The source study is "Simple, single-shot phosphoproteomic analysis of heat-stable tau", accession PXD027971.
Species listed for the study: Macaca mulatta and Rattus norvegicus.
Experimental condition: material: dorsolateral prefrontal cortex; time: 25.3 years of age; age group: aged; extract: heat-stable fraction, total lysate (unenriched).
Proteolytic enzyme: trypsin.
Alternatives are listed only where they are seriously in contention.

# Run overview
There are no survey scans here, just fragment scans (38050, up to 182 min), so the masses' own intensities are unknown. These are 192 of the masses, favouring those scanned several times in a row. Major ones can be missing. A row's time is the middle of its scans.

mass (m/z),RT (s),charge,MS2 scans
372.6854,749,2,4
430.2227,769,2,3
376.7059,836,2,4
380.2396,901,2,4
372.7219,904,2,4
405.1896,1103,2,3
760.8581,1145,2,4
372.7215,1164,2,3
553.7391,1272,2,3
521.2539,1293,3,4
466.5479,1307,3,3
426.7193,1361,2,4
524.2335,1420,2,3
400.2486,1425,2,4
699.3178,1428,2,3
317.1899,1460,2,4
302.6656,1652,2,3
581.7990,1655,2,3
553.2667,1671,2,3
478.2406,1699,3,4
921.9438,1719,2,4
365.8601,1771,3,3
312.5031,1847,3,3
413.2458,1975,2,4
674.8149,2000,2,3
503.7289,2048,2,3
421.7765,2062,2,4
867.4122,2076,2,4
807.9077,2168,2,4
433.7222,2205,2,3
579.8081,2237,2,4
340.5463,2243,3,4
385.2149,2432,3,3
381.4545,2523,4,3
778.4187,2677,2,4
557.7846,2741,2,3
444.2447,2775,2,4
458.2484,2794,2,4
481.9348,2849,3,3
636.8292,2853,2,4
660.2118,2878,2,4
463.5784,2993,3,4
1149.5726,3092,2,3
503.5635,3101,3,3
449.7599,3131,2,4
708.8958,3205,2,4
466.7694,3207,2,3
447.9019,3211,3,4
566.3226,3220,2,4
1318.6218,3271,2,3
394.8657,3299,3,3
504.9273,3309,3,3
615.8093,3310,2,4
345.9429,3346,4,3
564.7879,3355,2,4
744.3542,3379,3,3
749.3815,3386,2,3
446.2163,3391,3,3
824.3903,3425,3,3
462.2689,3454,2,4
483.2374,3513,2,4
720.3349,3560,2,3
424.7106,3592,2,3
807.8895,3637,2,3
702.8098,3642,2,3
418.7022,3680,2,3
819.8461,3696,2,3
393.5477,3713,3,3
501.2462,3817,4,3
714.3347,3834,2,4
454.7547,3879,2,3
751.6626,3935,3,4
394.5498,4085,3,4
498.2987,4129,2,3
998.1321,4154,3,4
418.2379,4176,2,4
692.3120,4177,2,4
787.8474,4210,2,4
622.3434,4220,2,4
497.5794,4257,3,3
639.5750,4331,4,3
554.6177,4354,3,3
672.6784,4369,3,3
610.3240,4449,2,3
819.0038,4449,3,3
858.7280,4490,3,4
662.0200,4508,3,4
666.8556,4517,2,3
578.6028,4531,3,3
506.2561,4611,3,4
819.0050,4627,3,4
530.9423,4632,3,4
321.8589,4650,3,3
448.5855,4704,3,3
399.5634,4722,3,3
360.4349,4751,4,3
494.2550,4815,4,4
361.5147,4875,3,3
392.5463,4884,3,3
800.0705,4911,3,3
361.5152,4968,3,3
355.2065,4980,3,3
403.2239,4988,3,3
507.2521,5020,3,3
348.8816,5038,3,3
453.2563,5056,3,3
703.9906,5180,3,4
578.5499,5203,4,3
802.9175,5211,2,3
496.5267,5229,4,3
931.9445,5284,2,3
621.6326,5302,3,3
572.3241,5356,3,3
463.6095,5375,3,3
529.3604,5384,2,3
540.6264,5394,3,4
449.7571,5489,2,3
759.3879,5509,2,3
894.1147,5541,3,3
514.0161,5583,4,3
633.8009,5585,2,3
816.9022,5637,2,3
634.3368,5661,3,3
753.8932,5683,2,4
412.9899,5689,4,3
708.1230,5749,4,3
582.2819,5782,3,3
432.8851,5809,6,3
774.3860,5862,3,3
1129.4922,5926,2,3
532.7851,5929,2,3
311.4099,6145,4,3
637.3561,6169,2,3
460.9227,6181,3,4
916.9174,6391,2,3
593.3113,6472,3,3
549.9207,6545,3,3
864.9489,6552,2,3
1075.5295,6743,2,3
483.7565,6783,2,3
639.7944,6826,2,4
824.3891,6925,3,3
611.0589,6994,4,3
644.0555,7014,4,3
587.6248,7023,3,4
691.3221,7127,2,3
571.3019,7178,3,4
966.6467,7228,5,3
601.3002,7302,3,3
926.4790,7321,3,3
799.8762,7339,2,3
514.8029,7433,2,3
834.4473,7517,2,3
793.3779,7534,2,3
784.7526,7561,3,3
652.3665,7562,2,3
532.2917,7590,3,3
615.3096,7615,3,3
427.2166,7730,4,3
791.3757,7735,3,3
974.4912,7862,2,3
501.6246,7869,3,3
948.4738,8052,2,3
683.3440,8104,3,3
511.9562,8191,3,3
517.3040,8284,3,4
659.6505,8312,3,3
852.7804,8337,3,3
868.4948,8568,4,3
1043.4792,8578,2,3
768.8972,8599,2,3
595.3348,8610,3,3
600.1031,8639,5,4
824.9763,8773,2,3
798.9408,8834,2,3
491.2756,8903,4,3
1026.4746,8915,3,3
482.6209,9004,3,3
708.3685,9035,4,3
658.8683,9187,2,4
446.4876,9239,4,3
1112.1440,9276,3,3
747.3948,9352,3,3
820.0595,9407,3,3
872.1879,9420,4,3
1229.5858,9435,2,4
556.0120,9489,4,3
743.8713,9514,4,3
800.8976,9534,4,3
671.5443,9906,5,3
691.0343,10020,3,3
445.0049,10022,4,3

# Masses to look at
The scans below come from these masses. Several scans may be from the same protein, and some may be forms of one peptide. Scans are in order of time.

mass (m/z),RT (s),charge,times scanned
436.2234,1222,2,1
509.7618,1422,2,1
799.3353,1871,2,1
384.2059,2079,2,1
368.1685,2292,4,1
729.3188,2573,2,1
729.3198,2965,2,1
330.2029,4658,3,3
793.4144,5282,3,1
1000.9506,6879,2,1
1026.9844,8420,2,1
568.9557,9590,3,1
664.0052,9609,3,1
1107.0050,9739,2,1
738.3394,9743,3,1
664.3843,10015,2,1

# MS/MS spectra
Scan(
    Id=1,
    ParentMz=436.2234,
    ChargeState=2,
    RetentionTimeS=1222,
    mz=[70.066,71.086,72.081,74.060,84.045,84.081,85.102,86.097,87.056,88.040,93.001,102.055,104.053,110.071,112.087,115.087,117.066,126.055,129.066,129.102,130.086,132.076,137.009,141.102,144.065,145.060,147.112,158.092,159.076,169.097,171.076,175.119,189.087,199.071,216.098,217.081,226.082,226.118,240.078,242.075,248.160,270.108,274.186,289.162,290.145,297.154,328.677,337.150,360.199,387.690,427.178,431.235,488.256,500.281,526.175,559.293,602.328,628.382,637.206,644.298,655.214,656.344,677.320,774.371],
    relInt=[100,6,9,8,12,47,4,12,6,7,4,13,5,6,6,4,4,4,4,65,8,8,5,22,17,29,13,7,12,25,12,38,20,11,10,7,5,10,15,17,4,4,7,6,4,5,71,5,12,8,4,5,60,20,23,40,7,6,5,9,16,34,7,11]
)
Plausible peptides:
1. SGAPAGAAGGR (99%)
Fragment ions:
- 175.119: y1
- 289.162: y3
- 360.199: y4
- 431.235: y5
- 488.256: y6
- 559.293: y7
- 656.344: y8
- 328.677: y8^2+
- 145.060: b2
- 216.098: b3
- 158.092: y1-17
- 117.066: a2
- 129.066: int(GA)
- 141.102: int(AP-28)
- 169.097: int(AP)
- 226.118: int(GAP)
- 297.154: int(GAPA)
- 70.066: imm(P)
- 112.087: imm(R-17)

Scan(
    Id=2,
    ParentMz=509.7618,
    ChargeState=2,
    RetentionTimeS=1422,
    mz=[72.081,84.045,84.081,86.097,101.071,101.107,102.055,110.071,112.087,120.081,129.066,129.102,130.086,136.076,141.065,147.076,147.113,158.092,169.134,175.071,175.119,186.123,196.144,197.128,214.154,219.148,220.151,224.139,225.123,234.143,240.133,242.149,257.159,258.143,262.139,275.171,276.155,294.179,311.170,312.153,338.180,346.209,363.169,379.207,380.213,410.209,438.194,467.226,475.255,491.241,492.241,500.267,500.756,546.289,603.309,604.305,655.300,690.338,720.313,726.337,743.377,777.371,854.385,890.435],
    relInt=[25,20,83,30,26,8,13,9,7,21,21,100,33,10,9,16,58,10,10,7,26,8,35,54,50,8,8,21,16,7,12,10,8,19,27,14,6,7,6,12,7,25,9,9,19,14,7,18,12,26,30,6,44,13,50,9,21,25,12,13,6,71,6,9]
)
Plausible peptides:
1. QLSSGAEAQK (99%)
Fragment ions:
- 147.113: y1
- 275.171: y2
- 346.209: y3
- 475.255: y4
- 546.289: y5
- 603.309: y6
- 690.338: y7
- 777.371: y8
- 242.149: b2
- 129.102: y1-18
- 130.086: y1-17
- 257.159: y2-18
- 258.143: y2-17
- 224.139: b2-18
- 225.123: b2-17
- 311.170: b3-18
- 312.153: b3-17
- 655.300: b7-18
- 726.337: b8-18
- 854.385: b9-18
- 101.071: a1
- 214.154: a2
- 500.756: parent-18^2+
- 129.066: int(GA)
- 147.076: int(SS-28)
- 175.071: int(SS)
- 84.045: imm(E-18)
- 84.081: imm(K-17)
- 86.097: imm(L/I)
- 101.107: imm(K)
- 102.055: imm(E)

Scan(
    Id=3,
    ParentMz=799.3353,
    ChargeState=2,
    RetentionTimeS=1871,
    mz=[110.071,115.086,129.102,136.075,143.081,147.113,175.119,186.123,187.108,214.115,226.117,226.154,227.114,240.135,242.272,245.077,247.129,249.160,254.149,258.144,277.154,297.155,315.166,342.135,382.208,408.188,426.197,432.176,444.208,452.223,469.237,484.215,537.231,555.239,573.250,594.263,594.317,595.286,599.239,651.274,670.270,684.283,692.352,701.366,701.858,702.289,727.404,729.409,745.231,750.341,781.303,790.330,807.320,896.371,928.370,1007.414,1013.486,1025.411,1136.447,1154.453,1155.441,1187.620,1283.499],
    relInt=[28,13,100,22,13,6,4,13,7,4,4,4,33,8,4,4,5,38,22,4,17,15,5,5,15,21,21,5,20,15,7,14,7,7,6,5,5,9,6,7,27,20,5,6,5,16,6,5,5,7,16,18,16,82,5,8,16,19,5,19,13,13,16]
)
Plausible peptides:
1. KEGEEEVPDT(ph)QEK (85%)
2. KEGEEEPVDT(ph)QEK (10%)
Fragment ions (first sequence):
- 147.113: y1
- 896.371: y7
- 1025.411: y8
- 1154.453: y9
- 1283.499: y10
- 258.144: b2
- 315.166: b3
- 444.208: b4
- 573.250: b5
- 702.289: b6
- 129.102: y1-18
- 1007.414: y8-18
- 1136.447: y9-18
- 240.135: b2-18
- 297.155: b3-18
- 426.197: b4-18
- 555.239: b5-18
- 684.283: b6-18
- 750.341: parent-98^2+
- 790.330: parent-18^2+

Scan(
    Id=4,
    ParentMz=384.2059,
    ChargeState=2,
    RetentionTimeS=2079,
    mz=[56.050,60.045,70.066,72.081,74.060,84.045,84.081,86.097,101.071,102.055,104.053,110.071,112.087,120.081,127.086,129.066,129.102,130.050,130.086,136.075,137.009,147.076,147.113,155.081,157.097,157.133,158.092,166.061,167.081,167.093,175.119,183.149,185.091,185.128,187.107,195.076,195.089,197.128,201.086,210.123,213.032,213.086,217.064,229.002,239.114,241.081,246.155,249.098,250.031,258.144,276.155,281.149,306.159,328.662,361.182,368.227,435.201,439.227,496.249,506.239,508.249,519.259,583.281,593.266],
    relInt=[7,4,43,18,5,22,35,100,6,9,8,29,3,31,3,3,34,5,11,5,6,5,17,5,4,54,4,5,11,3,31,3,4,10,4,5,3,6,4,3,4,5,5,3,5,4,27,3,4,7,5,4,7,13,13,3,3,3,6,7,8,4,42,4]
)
Plausible peptides:
1. ALSGTYR (85%)
2. something else (15%)
Fragment ions:
- 175.119: y1
- 439.227: y3
- 496.249: y4
- 583.281: y5
- 185.128: b2
- 158.092: y1-17
- 157.133: a2
- 258.144: int(LSG)
- 60.045: imm(S)
- 74.060: imm(T)
- 86.097: imm(L/I)
- 112.087: imm(R-17)
- 136.075: imm(Y)

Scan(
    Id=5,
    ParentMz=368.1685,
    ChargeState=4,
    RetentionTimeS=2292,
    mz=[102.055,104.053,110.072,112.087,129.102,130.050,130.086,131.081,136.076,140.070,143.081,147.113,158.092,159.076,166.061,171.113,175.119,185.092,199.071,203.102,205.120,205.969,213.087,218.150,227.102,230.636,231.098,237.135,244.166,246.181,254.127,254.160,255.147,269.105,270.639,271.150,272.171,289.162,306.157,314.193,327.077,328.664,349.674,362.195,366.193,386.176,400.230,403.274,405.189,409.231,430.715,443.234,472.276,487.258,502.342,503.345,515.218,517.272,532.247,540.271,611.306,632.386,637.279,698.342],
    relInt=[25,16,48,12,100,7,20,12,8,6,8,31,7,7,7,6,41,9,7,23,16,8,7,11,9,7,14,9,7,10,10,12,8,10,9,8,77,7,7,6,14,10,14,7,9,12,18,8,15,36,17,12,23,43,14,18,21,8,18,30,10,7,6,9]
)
Plausible peptides:
1. NRDEQESAMHPR (99%)
Fragment ions:
- 175.119: y1
- 272.171: y2
- 409.231: y3
- 205.120: y3^2+
- 540.271: y4
- 270.639: y4^2+
- 611.306: y5
- 306.157: y5^2+
- 698.342: y6
- 349.674: y6^2+
- 271.150: b2
- 386.176: b3
- 515.218: b4
- 158.092: y1-17
- 254.160: y2-18
- 255.147: y2-17
- 405.189: y7-18^2+
- 254.127: b2-17
- 102.055: imm(E)
- 104.053: imm(M)
- 110.072: imm(H)
- 112.087: imm(R-17)

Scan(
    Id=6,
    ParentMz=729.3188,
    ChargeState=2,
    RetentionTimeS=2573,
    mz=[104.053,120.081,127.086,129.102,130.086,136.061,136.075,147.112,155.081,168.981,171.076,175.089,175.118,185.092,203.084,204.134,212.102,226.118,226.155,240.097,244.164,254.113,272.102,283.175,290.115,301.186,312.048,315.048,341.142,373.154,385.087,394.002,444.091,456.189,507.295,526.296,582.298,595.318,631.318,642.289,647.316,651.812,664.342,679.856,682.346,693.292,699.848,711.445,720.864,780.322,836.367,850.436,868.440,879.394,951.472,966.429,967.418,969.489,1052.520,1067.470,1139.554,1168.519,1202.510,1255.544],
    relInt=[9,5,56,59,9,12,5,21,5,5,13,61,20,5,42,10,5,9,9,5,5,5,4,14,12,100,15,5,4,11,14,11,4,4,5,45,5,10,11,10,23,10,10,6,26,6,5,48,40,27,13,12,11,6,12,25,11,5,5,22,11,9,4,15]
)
Plausible peptides:
1. AMSTTSVSS(ph)PQPGK (98%)
Fragment ions:
- 147.112: y1
- 204.134: y2
- 301.186: y3
- 526.296: y5
- 693.292: y6
- 780.322: y7
- 879.394: y8
- 966.429: y9
- 1067.470: y10
- 1168.519: y11
- 1255.544: y12
- 203.084: b2
- 290.115: b3
- 129.102: y1-18
- 130.086: y1-17
- 283.175: y3-18
- 595.318: y6-98
- 682.346: y7-98
- 868.440: y9-98
- 969.489: y10-98
- 272.102: b3-18
- 373.154: b4-18
- 175.089: a2
- 127.086: int(PG-28)
- 155.081: int(PG)
- 226.118: int(PQ)
- 104.053: imm(M)

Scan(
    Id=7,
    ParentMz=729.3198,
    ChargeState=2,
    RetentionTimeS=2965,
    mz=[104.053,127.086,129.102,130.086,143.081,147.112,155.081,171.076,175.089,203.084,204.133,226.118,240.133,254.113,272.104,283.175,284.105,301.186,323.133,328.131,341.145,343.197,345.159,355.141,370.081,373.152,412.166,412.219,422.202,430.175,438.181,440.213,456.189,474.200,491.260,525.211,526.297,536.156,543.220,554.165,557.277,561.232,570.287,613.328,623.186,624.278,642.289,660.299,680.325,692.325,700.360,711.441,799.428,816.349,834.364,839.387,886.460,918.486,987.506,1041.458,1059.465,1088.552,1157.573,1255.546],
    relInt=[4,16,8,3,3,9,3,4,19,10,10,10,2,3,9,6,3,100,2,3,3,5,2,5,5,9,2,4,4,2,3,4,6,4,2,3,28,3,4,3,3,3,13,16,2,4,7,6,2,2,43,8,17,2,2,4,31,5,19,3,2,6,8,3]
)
Same precursor as scan 6, but 7 min later. A modification may sit on another residue here, which would move the fragments between the two sites. Recurring here: scan 6's b2, y1, y2, y3, y5 and y12.
Plausible peptides:
1. AMS(ph)TTSVSSPQPGK (99%)
Fragment ions:
- 147.112: y1
- 204.133: y2
- 301.186: y3
- 526.297: y5
- 613.328: y6
- 700.360: y7
- 799.428: y8
- 886.460: y9
- 987.506: y10
- 1088.552: y11
- 1255.546: y12
- 203.084: b2
- 370.081: b3
- 129.102: y1-18
- 130.086: y1-17
- 283.175: y3-18
- 412.219: y4-17
- 1157.573: y12-98
- 272.104: b3-98
- 373.152: b4-98
- 474.200: b5-98
- 554.165: b5-18
- 561.232: b6-98
- 660.299: b7-98
- 834.364: b9-98
- 1059.465: b11-98
- 175.089: a2
- 680.325: parent-98^2+
- 127.086: int(PG-28)
- 155.081: int(PG)
- 226.118: int(PQ)
- 104.053: imm(M)

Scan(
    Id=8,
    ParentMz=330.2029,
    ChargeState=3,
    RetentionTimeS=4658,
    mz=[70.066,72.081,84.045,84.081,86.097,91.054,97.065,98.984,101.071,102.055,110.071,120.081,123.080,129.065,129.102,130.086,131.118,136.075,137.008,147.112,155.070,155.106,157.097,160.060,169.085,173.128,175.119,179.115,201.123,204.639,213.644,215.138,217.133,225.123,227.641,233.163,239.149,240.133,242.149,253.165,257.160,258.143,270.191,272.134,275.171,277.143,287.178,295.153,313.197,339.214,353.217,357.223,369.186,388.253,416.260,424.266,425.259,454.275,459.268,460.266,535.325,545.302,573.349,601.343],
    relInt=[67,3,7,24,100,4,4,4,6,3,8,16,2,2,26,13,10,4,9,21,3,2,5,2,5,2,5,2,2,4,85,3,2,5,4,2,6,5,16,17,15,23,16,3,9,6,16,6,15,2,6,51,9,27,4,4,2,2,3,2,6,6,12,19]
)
Plausible peptides:
1. LRSPFLQK (99%)
Fragment ions:
- 147.112: y1
- 275.171: y2
- 388.253: y3
- 535.325: y4
- 270.191: b2
- 357.223: b3
- 179.115: b3^2+
- 454.275: b4
- 227.641: b4^2+
- 601.343: b5
- 129.102: y1-18
- 130.086: y1-17
- 257.160: y2-18
- 258.143: y2-17
- 253.165: b2-17
- 339.214: b3-18
- 573.349: a5
- 242.149: int(LQ)
- 70.066: imm(P)
- 84.045: imm(Q-17)
- 84.081: imm(K-17)
- 86.097: imm(L/I)
- 101.071: imm(Q)
- 120.081: imm(F)

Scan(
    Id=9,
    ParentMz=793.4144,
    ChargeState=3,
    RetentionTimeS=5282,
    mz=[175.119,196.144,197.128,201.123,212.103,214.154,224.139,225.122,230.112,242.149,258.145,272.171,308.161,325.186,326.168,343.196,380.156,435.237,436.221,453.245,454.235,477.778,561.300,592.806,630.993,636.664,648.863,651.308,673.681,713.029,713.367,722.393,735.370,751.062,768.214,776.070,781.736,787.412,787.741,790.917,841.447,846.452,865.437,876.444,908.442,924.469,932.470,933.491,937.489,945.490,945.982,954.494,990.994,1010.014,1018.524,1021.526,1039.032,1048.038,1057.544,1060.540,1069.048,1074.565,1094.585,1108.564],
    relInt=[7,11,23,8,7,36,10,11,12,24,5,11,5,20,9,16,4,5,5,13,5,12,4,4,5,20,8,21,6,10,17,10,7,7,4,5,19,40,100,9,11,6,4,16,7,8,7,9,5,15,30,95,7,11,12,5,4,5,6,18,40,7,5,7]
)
Plausible peptides:
1. QLTQPETHFGREPAATVSRPR (99%)
Fragment ions:
- 175.119: y1
- 272.171: y2
- 477.778: y9^2+
- 648.863: y12^2+
- 722.393: y13^2+
- 790.917: y14^2+
- 841.447: y15^2+
- 954.494: y17^2+
- 1018.524: y18^2+
- 1069.048: y19^2+
- 713.029: y19^3+
- 242.149: b2
- 343.196: b3
- 932.470: b17^2+
- 945.490: y17-18^2+
- 945.982: y17-17^2+
- 1010.014: y18-17^2+
- 1060.540: y19-17^2+
- 224.139: b2-18
- 225.122: b2-17
- 325.186: b3-18
- 326.168: b3-17
- 453.245: b4-18
- 214.154: a2
- 787.412: parent-18^3+
- 787.741: parent-17^3+
- 201.123: int(TV)
- 212.103: int(TQ-18)
- 230.112: int(TQ)
- 713.367: y19^3+ iso1

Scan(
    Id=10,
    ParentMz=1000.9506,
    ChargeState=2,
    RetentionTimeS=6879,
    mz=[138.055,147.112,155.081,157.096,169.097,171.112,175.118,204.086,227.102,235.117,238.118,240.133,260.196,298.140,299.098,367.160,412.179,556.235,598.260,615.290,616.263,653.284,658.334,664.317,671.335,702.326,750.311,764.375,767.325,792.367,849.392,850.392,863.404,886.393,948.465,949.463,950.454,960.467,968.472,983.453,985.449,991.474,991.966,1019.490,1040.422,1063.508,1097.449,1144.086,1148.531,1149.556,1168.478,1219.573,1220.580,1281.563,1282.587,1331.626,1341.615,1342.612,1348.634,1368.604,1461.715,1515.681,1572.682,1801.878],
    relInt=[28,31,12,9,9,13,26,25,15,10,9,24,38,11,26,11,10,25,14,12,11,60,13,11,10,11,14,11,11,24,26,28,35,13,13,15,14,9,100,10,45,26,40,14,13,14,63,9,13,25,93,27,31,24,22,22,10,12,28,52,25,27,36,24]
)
Plausible peptides:
1. GNSGLGFSIAGGTDNPHIGDD (98%)
Fragment ions:
- 556.235: y5
- 653.284: y6
- 767.325: y7
- 1040.422: y10
- 1097.449: y11
- 1168.478: y12
- 1281.563: y13
- 1368.604: y14
- 1515.681: y15
- 1572.682: y16
- 750.311: y7-17
- 299.098: b4-17
- 412.179: b5-17
- 615.290: b7-18
- 616.263: b7-17
- 702.326: b8-18

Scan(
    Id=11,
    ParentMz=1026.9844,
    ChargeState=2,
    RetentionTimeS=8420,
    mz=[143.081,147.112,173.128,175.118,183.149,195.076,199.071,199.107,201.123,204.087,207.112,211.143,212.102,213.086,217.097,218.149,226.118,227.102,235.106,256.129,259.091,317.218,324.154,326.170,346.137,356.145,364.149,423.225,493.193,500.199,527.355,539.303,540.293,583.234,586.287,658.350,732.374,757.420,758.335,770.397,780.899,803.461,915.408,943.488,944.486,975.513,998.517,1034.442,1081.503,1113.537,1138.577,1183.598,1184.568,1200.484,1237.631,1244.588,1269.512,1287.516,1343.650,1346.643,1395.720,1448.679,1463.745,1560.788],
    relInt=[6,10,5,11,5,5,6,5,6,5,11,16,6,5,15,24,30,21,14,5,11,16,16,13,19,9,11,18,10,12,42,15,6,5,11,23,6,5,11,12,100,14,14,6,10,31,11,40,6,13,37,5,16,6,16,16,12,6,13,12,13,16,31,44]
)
Plausible peptides:
1. FSEEPPEVYGDFEPLVAK (90%)
Fragment ions:
- 147.112: y1
- 218.149: y2
- 317.218: y3
- 527.355: y5
- 803.461: y7
- 975.513: y9
- 1138.577: y10
- 1237.631: y11
- 1463.745: y13
- 732.374: y13^2+
- 1560.788: y14
- 780.899: y14^2+
- 235.106: b2
- 364.149: b3
- 493.193: b4
- 915.408: b8
- 201.123: y2-17
- 217.097: b2-18
- 346.137: b3-18
- 207.112: a2
- 183.149: int(PL-28)
- 199.107: int(EP-28)
- 211.143: int(PL)
- 227.102: int(EP)
- 259.091: int(EE)
- 324.154: int(EPP)
- 326.170: int(PEV)
- 356.145: int(EEP)
- 423.225: int(PPEV)
- 586.287: int(PPEVY)

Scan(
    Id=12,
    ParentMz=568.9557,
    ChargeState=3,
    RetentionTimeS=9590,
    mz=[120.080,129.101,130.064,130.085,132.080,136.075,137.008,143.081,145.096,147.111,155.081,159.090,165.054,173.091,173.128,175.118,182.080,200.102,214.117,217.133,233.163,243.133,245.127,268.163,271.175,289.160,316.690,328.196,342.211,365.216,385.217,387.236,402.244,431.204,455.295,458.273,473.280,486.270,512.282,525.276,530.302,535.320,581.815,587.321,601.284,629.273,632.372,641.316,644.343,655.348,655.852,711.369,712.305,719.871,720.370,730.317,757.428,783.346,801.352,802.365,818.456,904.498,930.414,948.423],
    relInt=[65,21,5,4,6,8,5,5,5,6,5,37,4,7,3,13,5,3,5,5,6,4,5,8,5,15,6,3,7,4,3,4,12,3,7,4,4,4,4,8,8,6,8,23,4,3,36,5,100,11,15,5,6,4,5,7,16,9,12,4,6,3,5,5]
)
Plausible peptides:
1. TAADELEAFLGGGALGGR (99%)
Fragment ions:
- 175.118: y1
- 289.160: y3
- 402.244: y4
- 473.280: y5
- 530.302: y6
- 587.321: y7
- 644.343: y8
- 757.428: y9
- 904.498: y10
- 173.091: b2
- 601.284: b6
- 730.317: b7
- 801.352: b8
- 948.423: b9
- 385.217: y4-17
- 155.081: b2-18
- 712.305: b7-18
- 783.346: b8-18
- 930.414: b9-18
- 145.096: a2
- 143.081: int(AA)
- 243.133: int(EL)
- 120.080: imm(F)

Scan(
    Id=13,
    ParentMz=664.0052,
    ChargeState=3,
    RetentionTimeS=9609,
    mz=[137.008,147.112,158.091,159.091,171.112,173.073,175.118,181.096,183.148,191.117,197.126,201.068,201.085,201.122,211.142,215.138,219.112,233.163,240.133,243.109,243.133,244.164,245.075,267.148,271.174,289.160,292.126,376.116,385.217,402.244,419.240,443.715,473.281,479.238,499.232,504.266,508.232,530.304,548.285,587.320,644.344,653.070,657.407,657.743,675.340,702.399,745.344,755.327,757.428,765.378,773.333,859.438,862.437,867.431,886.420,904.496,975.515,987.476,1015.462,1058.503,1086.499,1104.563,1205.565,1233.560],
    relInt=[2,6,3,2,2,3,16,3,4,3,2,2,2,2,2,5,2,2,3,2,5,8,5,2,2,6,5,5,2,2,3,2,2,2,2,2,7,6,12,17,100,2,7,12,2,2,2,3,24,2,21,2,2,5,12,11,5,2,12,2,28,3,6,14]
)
Against scan 12, the neutral mass is about 285.15 Da heavier. The peaks in common include scan 12's y3, y4, y5, y6, y7, y8, y9 and y10. Shifted by that mass: scan 12's b6 to 886.420 (b8 here), b7 to 1015.462 (b9 here), b8 to 1086.499 (b10 here), b9 to 1233.560 (b11 here).
Plausible peptides:
1. ERTAADELEAFLGGGALGGR (99%)
Fragment ions:
- 175.118: y1
- 289.160: y3
- 402.244: y4
- 473.281: y5
- 530.304: y6
- 587.320: y7
- 644.344: y8
- 757.428: y9
- 904.496: y10
- 1104.563: y12
- 773.333: b7
- 886.420: b8
- 443.715: b8^2+
- 1015.462: b9
- 508.232: b9^2+
- 1086.499: b10
- 1233.560: b11
- 158.091: y1-17
- 385.217: y4-17
- 755.327: b7-18
- 499.232: b9-18^2+
- 745.344: a7
- 1058.503: a10
- 1205.565: a11
- 171.112: int(LG)
- 191.117: int(AF-28)
- 201.085: int(EA)
- 215.138: int(EL-28)
- 219.112: int(AF)
- 243.109: int(GGGA)
- 243.133: int(EL)
- 245.075: int(DE)

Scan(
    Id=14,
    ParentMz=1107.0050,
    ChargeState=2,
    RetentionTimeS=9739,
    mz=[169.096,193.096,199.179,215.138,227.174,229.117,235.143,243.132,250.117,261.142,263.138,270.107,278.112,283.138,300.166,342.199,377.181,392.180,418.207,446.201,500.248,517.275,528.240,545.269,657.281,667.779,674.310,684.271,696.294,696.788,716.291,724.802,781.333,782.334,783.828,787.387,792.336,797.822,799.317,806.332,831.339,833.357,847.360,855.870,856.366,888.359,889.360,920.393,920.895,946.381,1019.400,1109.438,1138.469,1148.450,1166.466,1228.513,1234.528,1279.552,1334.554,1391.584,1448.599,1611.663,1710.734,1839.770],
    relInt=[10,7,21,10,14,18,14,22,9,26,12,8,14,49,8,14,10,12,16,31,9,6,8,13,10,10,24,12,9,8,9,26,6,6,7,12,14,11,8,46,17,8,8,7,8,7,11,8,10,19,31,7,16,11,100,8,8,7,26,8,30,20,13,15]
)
Plausible peptides:
1. GYGPDGHFGMFPANYVELIE (99%)
Fragment ions:
- 261.142: y2
- 278.112: b3
- 684.271: b7
- 831.339: b8
- 888.359: b9
- 1019.400: b10
- 1166.466: b11
- 1334.554: b13
- 667.779: b13^2+
- 1448.599: b14
- 724.802: b14^2+
- 1611.663: b15
- 806.332: b15^2+
- 1710.734: b16
- 855.870: b16^2+
- 1839.770: b17
- 920.393: b17^2+
- 243.132: y2-18
- 1148.450: b11-18
- 716.291: b14-17^2+
- 797.822: b15-17^2+
- 847.360: b16-17^2+
- 193.096: a2
- 250.117: a3
- 1138.469: a11
- 169.096: int(PA)
- 199.179: int(LI-28)
- 227.174: int(LI)
- 229.117: int(VE)
- 235.143: int(YV-28)
- 263.138: int(YV)
- 270.107: int(GPD)
- 283.138: int(PAN)
- 342.199: int(VEL)
- 377.181: int(NYV)
- 392.180: int(YVE)
- 446.201: int(PANY)
- 545.269: int(PANYV)
- 674.310: int(PANYVE)
- 856.366: b16^2+ iso1
- 920.895: b17^2+ iso1

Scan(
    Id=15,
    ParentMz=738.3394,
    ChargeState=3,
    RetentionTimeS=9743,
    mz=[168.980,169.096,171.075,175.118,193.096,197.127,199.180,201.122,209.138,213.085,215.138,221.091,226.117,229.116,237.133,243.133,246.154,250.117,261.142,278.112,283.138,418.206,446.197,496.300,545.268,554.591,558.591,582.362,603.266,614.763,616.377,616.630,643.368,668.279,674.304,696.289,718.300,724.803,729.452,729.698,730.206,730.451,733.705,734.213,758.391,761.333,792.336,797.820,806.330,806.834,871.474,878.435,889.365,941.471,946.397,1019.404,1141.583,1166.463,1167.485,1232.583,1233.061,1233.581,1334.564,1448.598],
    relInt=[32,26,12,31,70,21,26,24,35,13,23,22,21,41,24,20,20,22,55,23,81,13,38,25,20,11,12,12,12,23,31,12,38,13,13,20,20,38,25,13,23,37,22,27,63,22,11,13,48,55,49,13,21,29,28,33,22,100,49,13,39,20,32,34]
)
Same neutral mass as scan 14, at another charge and at about the same time. The peaks in common include scan 14's b3, b10, b11, b13, b14, b14^2+, b15^2+ and y2.
Plausible peptides:
1. GYGPDGHFGMFPANYVELIE (90%)
Fragment ions:
- 261.142: y2
- 221.091: b2
- 278.112: b3
- 1019.404: b10
- 1166.463: b11
- 1334.564: b13
- 1448.598: b14
- 724.803: b14^2+
- 806.330: b15^2+
- 243.133: y2-18
- 797.820: b15-17^2+
- 193.096: a2
- 250.117: a3
- 283.138: int(PAN)
- 545.268: int(PANYV)
- 806.834: b15^2+ iso1

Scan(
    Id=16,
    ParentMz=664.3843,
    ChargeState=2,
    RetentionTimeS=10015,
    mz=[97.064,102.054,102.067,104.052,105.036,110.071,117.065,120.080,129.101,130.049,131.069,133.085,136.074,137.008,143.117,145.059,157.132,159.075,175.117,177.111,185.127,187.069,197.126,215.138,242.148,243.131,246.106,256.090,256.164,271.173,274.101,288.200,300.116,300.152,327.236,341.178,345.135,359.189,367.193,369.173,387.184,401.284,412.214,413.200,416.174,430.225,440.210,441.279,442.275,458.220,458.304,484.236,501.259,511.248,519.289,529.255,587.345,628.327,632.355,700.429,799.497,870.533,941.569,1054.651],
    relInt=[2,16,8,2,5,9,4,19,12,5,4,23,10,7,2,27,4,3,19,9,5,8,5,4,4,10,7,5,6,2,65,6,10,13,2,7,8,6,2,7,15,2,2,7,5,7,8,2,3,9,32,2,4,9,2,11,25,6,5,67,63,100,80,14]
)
Plausible peptides:
1. SGELAAVIEGLLR (99%)
Fragment ions:
- 175.117: y1
- 288.200: y2
- 401.284: y3
- 458.304: y4
- 587.345: y5
- 700.429: y6
- 799.497: y7
- 870.533: y8
- 941.569: y9
- 1054.651: y10
- 145.059: b2
- 274.101: b3
- 387.184: b4
- 458.220: b5
- 529.255: b6
- 628.327: b7
- 271.173: y2-17
- 441.279: y4-17
- 256.090: b3-18
- 369.173: b4-18
- 440.210: b5-18
- 511.248: b6-18
- 117.065: a2
- 246.106: a3
- 359.189: a4
- 430.225: a5
- 501.259: a6
- 157.132: int(LA-28)
- 159.075: int(GE-28)
- 185.127: int(LA)
- 187.069: int(GE)
- 215.138: int(EL-28)
- 242.148: int(AAV)
- 243.131: int(EL)
- 256.164: int(LAA)
- 300.152: int(GEL)
- 102.054: imm(E)

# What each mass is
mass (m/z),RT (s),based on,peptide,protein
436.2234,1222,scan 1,SGAPAGAAGGR,T-complex protein 1 subunit delta (G7NA55)
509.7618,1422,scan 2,QLSSGAEAQK,TP53BP1
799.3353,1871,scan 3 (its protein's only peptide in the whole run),KEGEEEVPDT(ph)QEK,Mideas (rests on one peptide)
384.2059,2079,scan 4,ALSGTYR,ICAM5
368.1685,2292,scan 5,NRDEQESAMHPR,DBNL
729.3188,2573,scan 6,AMSTTSVSS(ph)PQPGK,DBNL
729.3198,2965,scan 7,AMS(ph)TTSVSSPQPGK,DBNL
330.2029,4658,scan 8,LRSPFLQK,DBNL
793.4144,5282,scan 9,QLTQPETHFGREPAATVSRPR,DBNL
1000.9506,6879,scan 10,GNSGLGFSIAGGTDNPHIGDD,Dlg4 (or a close relative)
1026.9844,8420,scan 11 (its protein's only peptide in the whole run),FSEEPPEVYGDFEPLVAK,TOR1AIP1 (rests on one peptide)
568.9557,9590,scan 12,TAADELEAFLGGGALGGR,C9orf86
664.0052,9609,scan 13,ERTAADELEAFLGGGALGGR,C9orf86
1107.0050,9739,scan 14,GYGPDGHFGMFPANYVELIE,DBNL
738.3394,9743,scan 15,GYGPDGHFGMFPANYVELIE,DBNL
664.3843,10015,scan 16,SGELAAVIEGLLR,ICAM5

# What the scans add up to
- Scans 4 and 16: 2 peptides of Intercellular adhesion molecule 5 (ICAM5, F6TPB6). These scans cover residues 463-469 and 529-541 of its 924 residues.
- Scans 5, 6, 7, 8, 9, 14 and 15: 5 peptides of Drebrin-like protein (DBNL, A0A1D5QWS7). These scans cover residues 248-259, 268-310 and 369-388 of its 388 residues.
- Scans 12 and 13: 2 peptides of Rab-like protein 6 (C9orf86, I0FT90). These scans cover residues 699-718 of its 728 residues.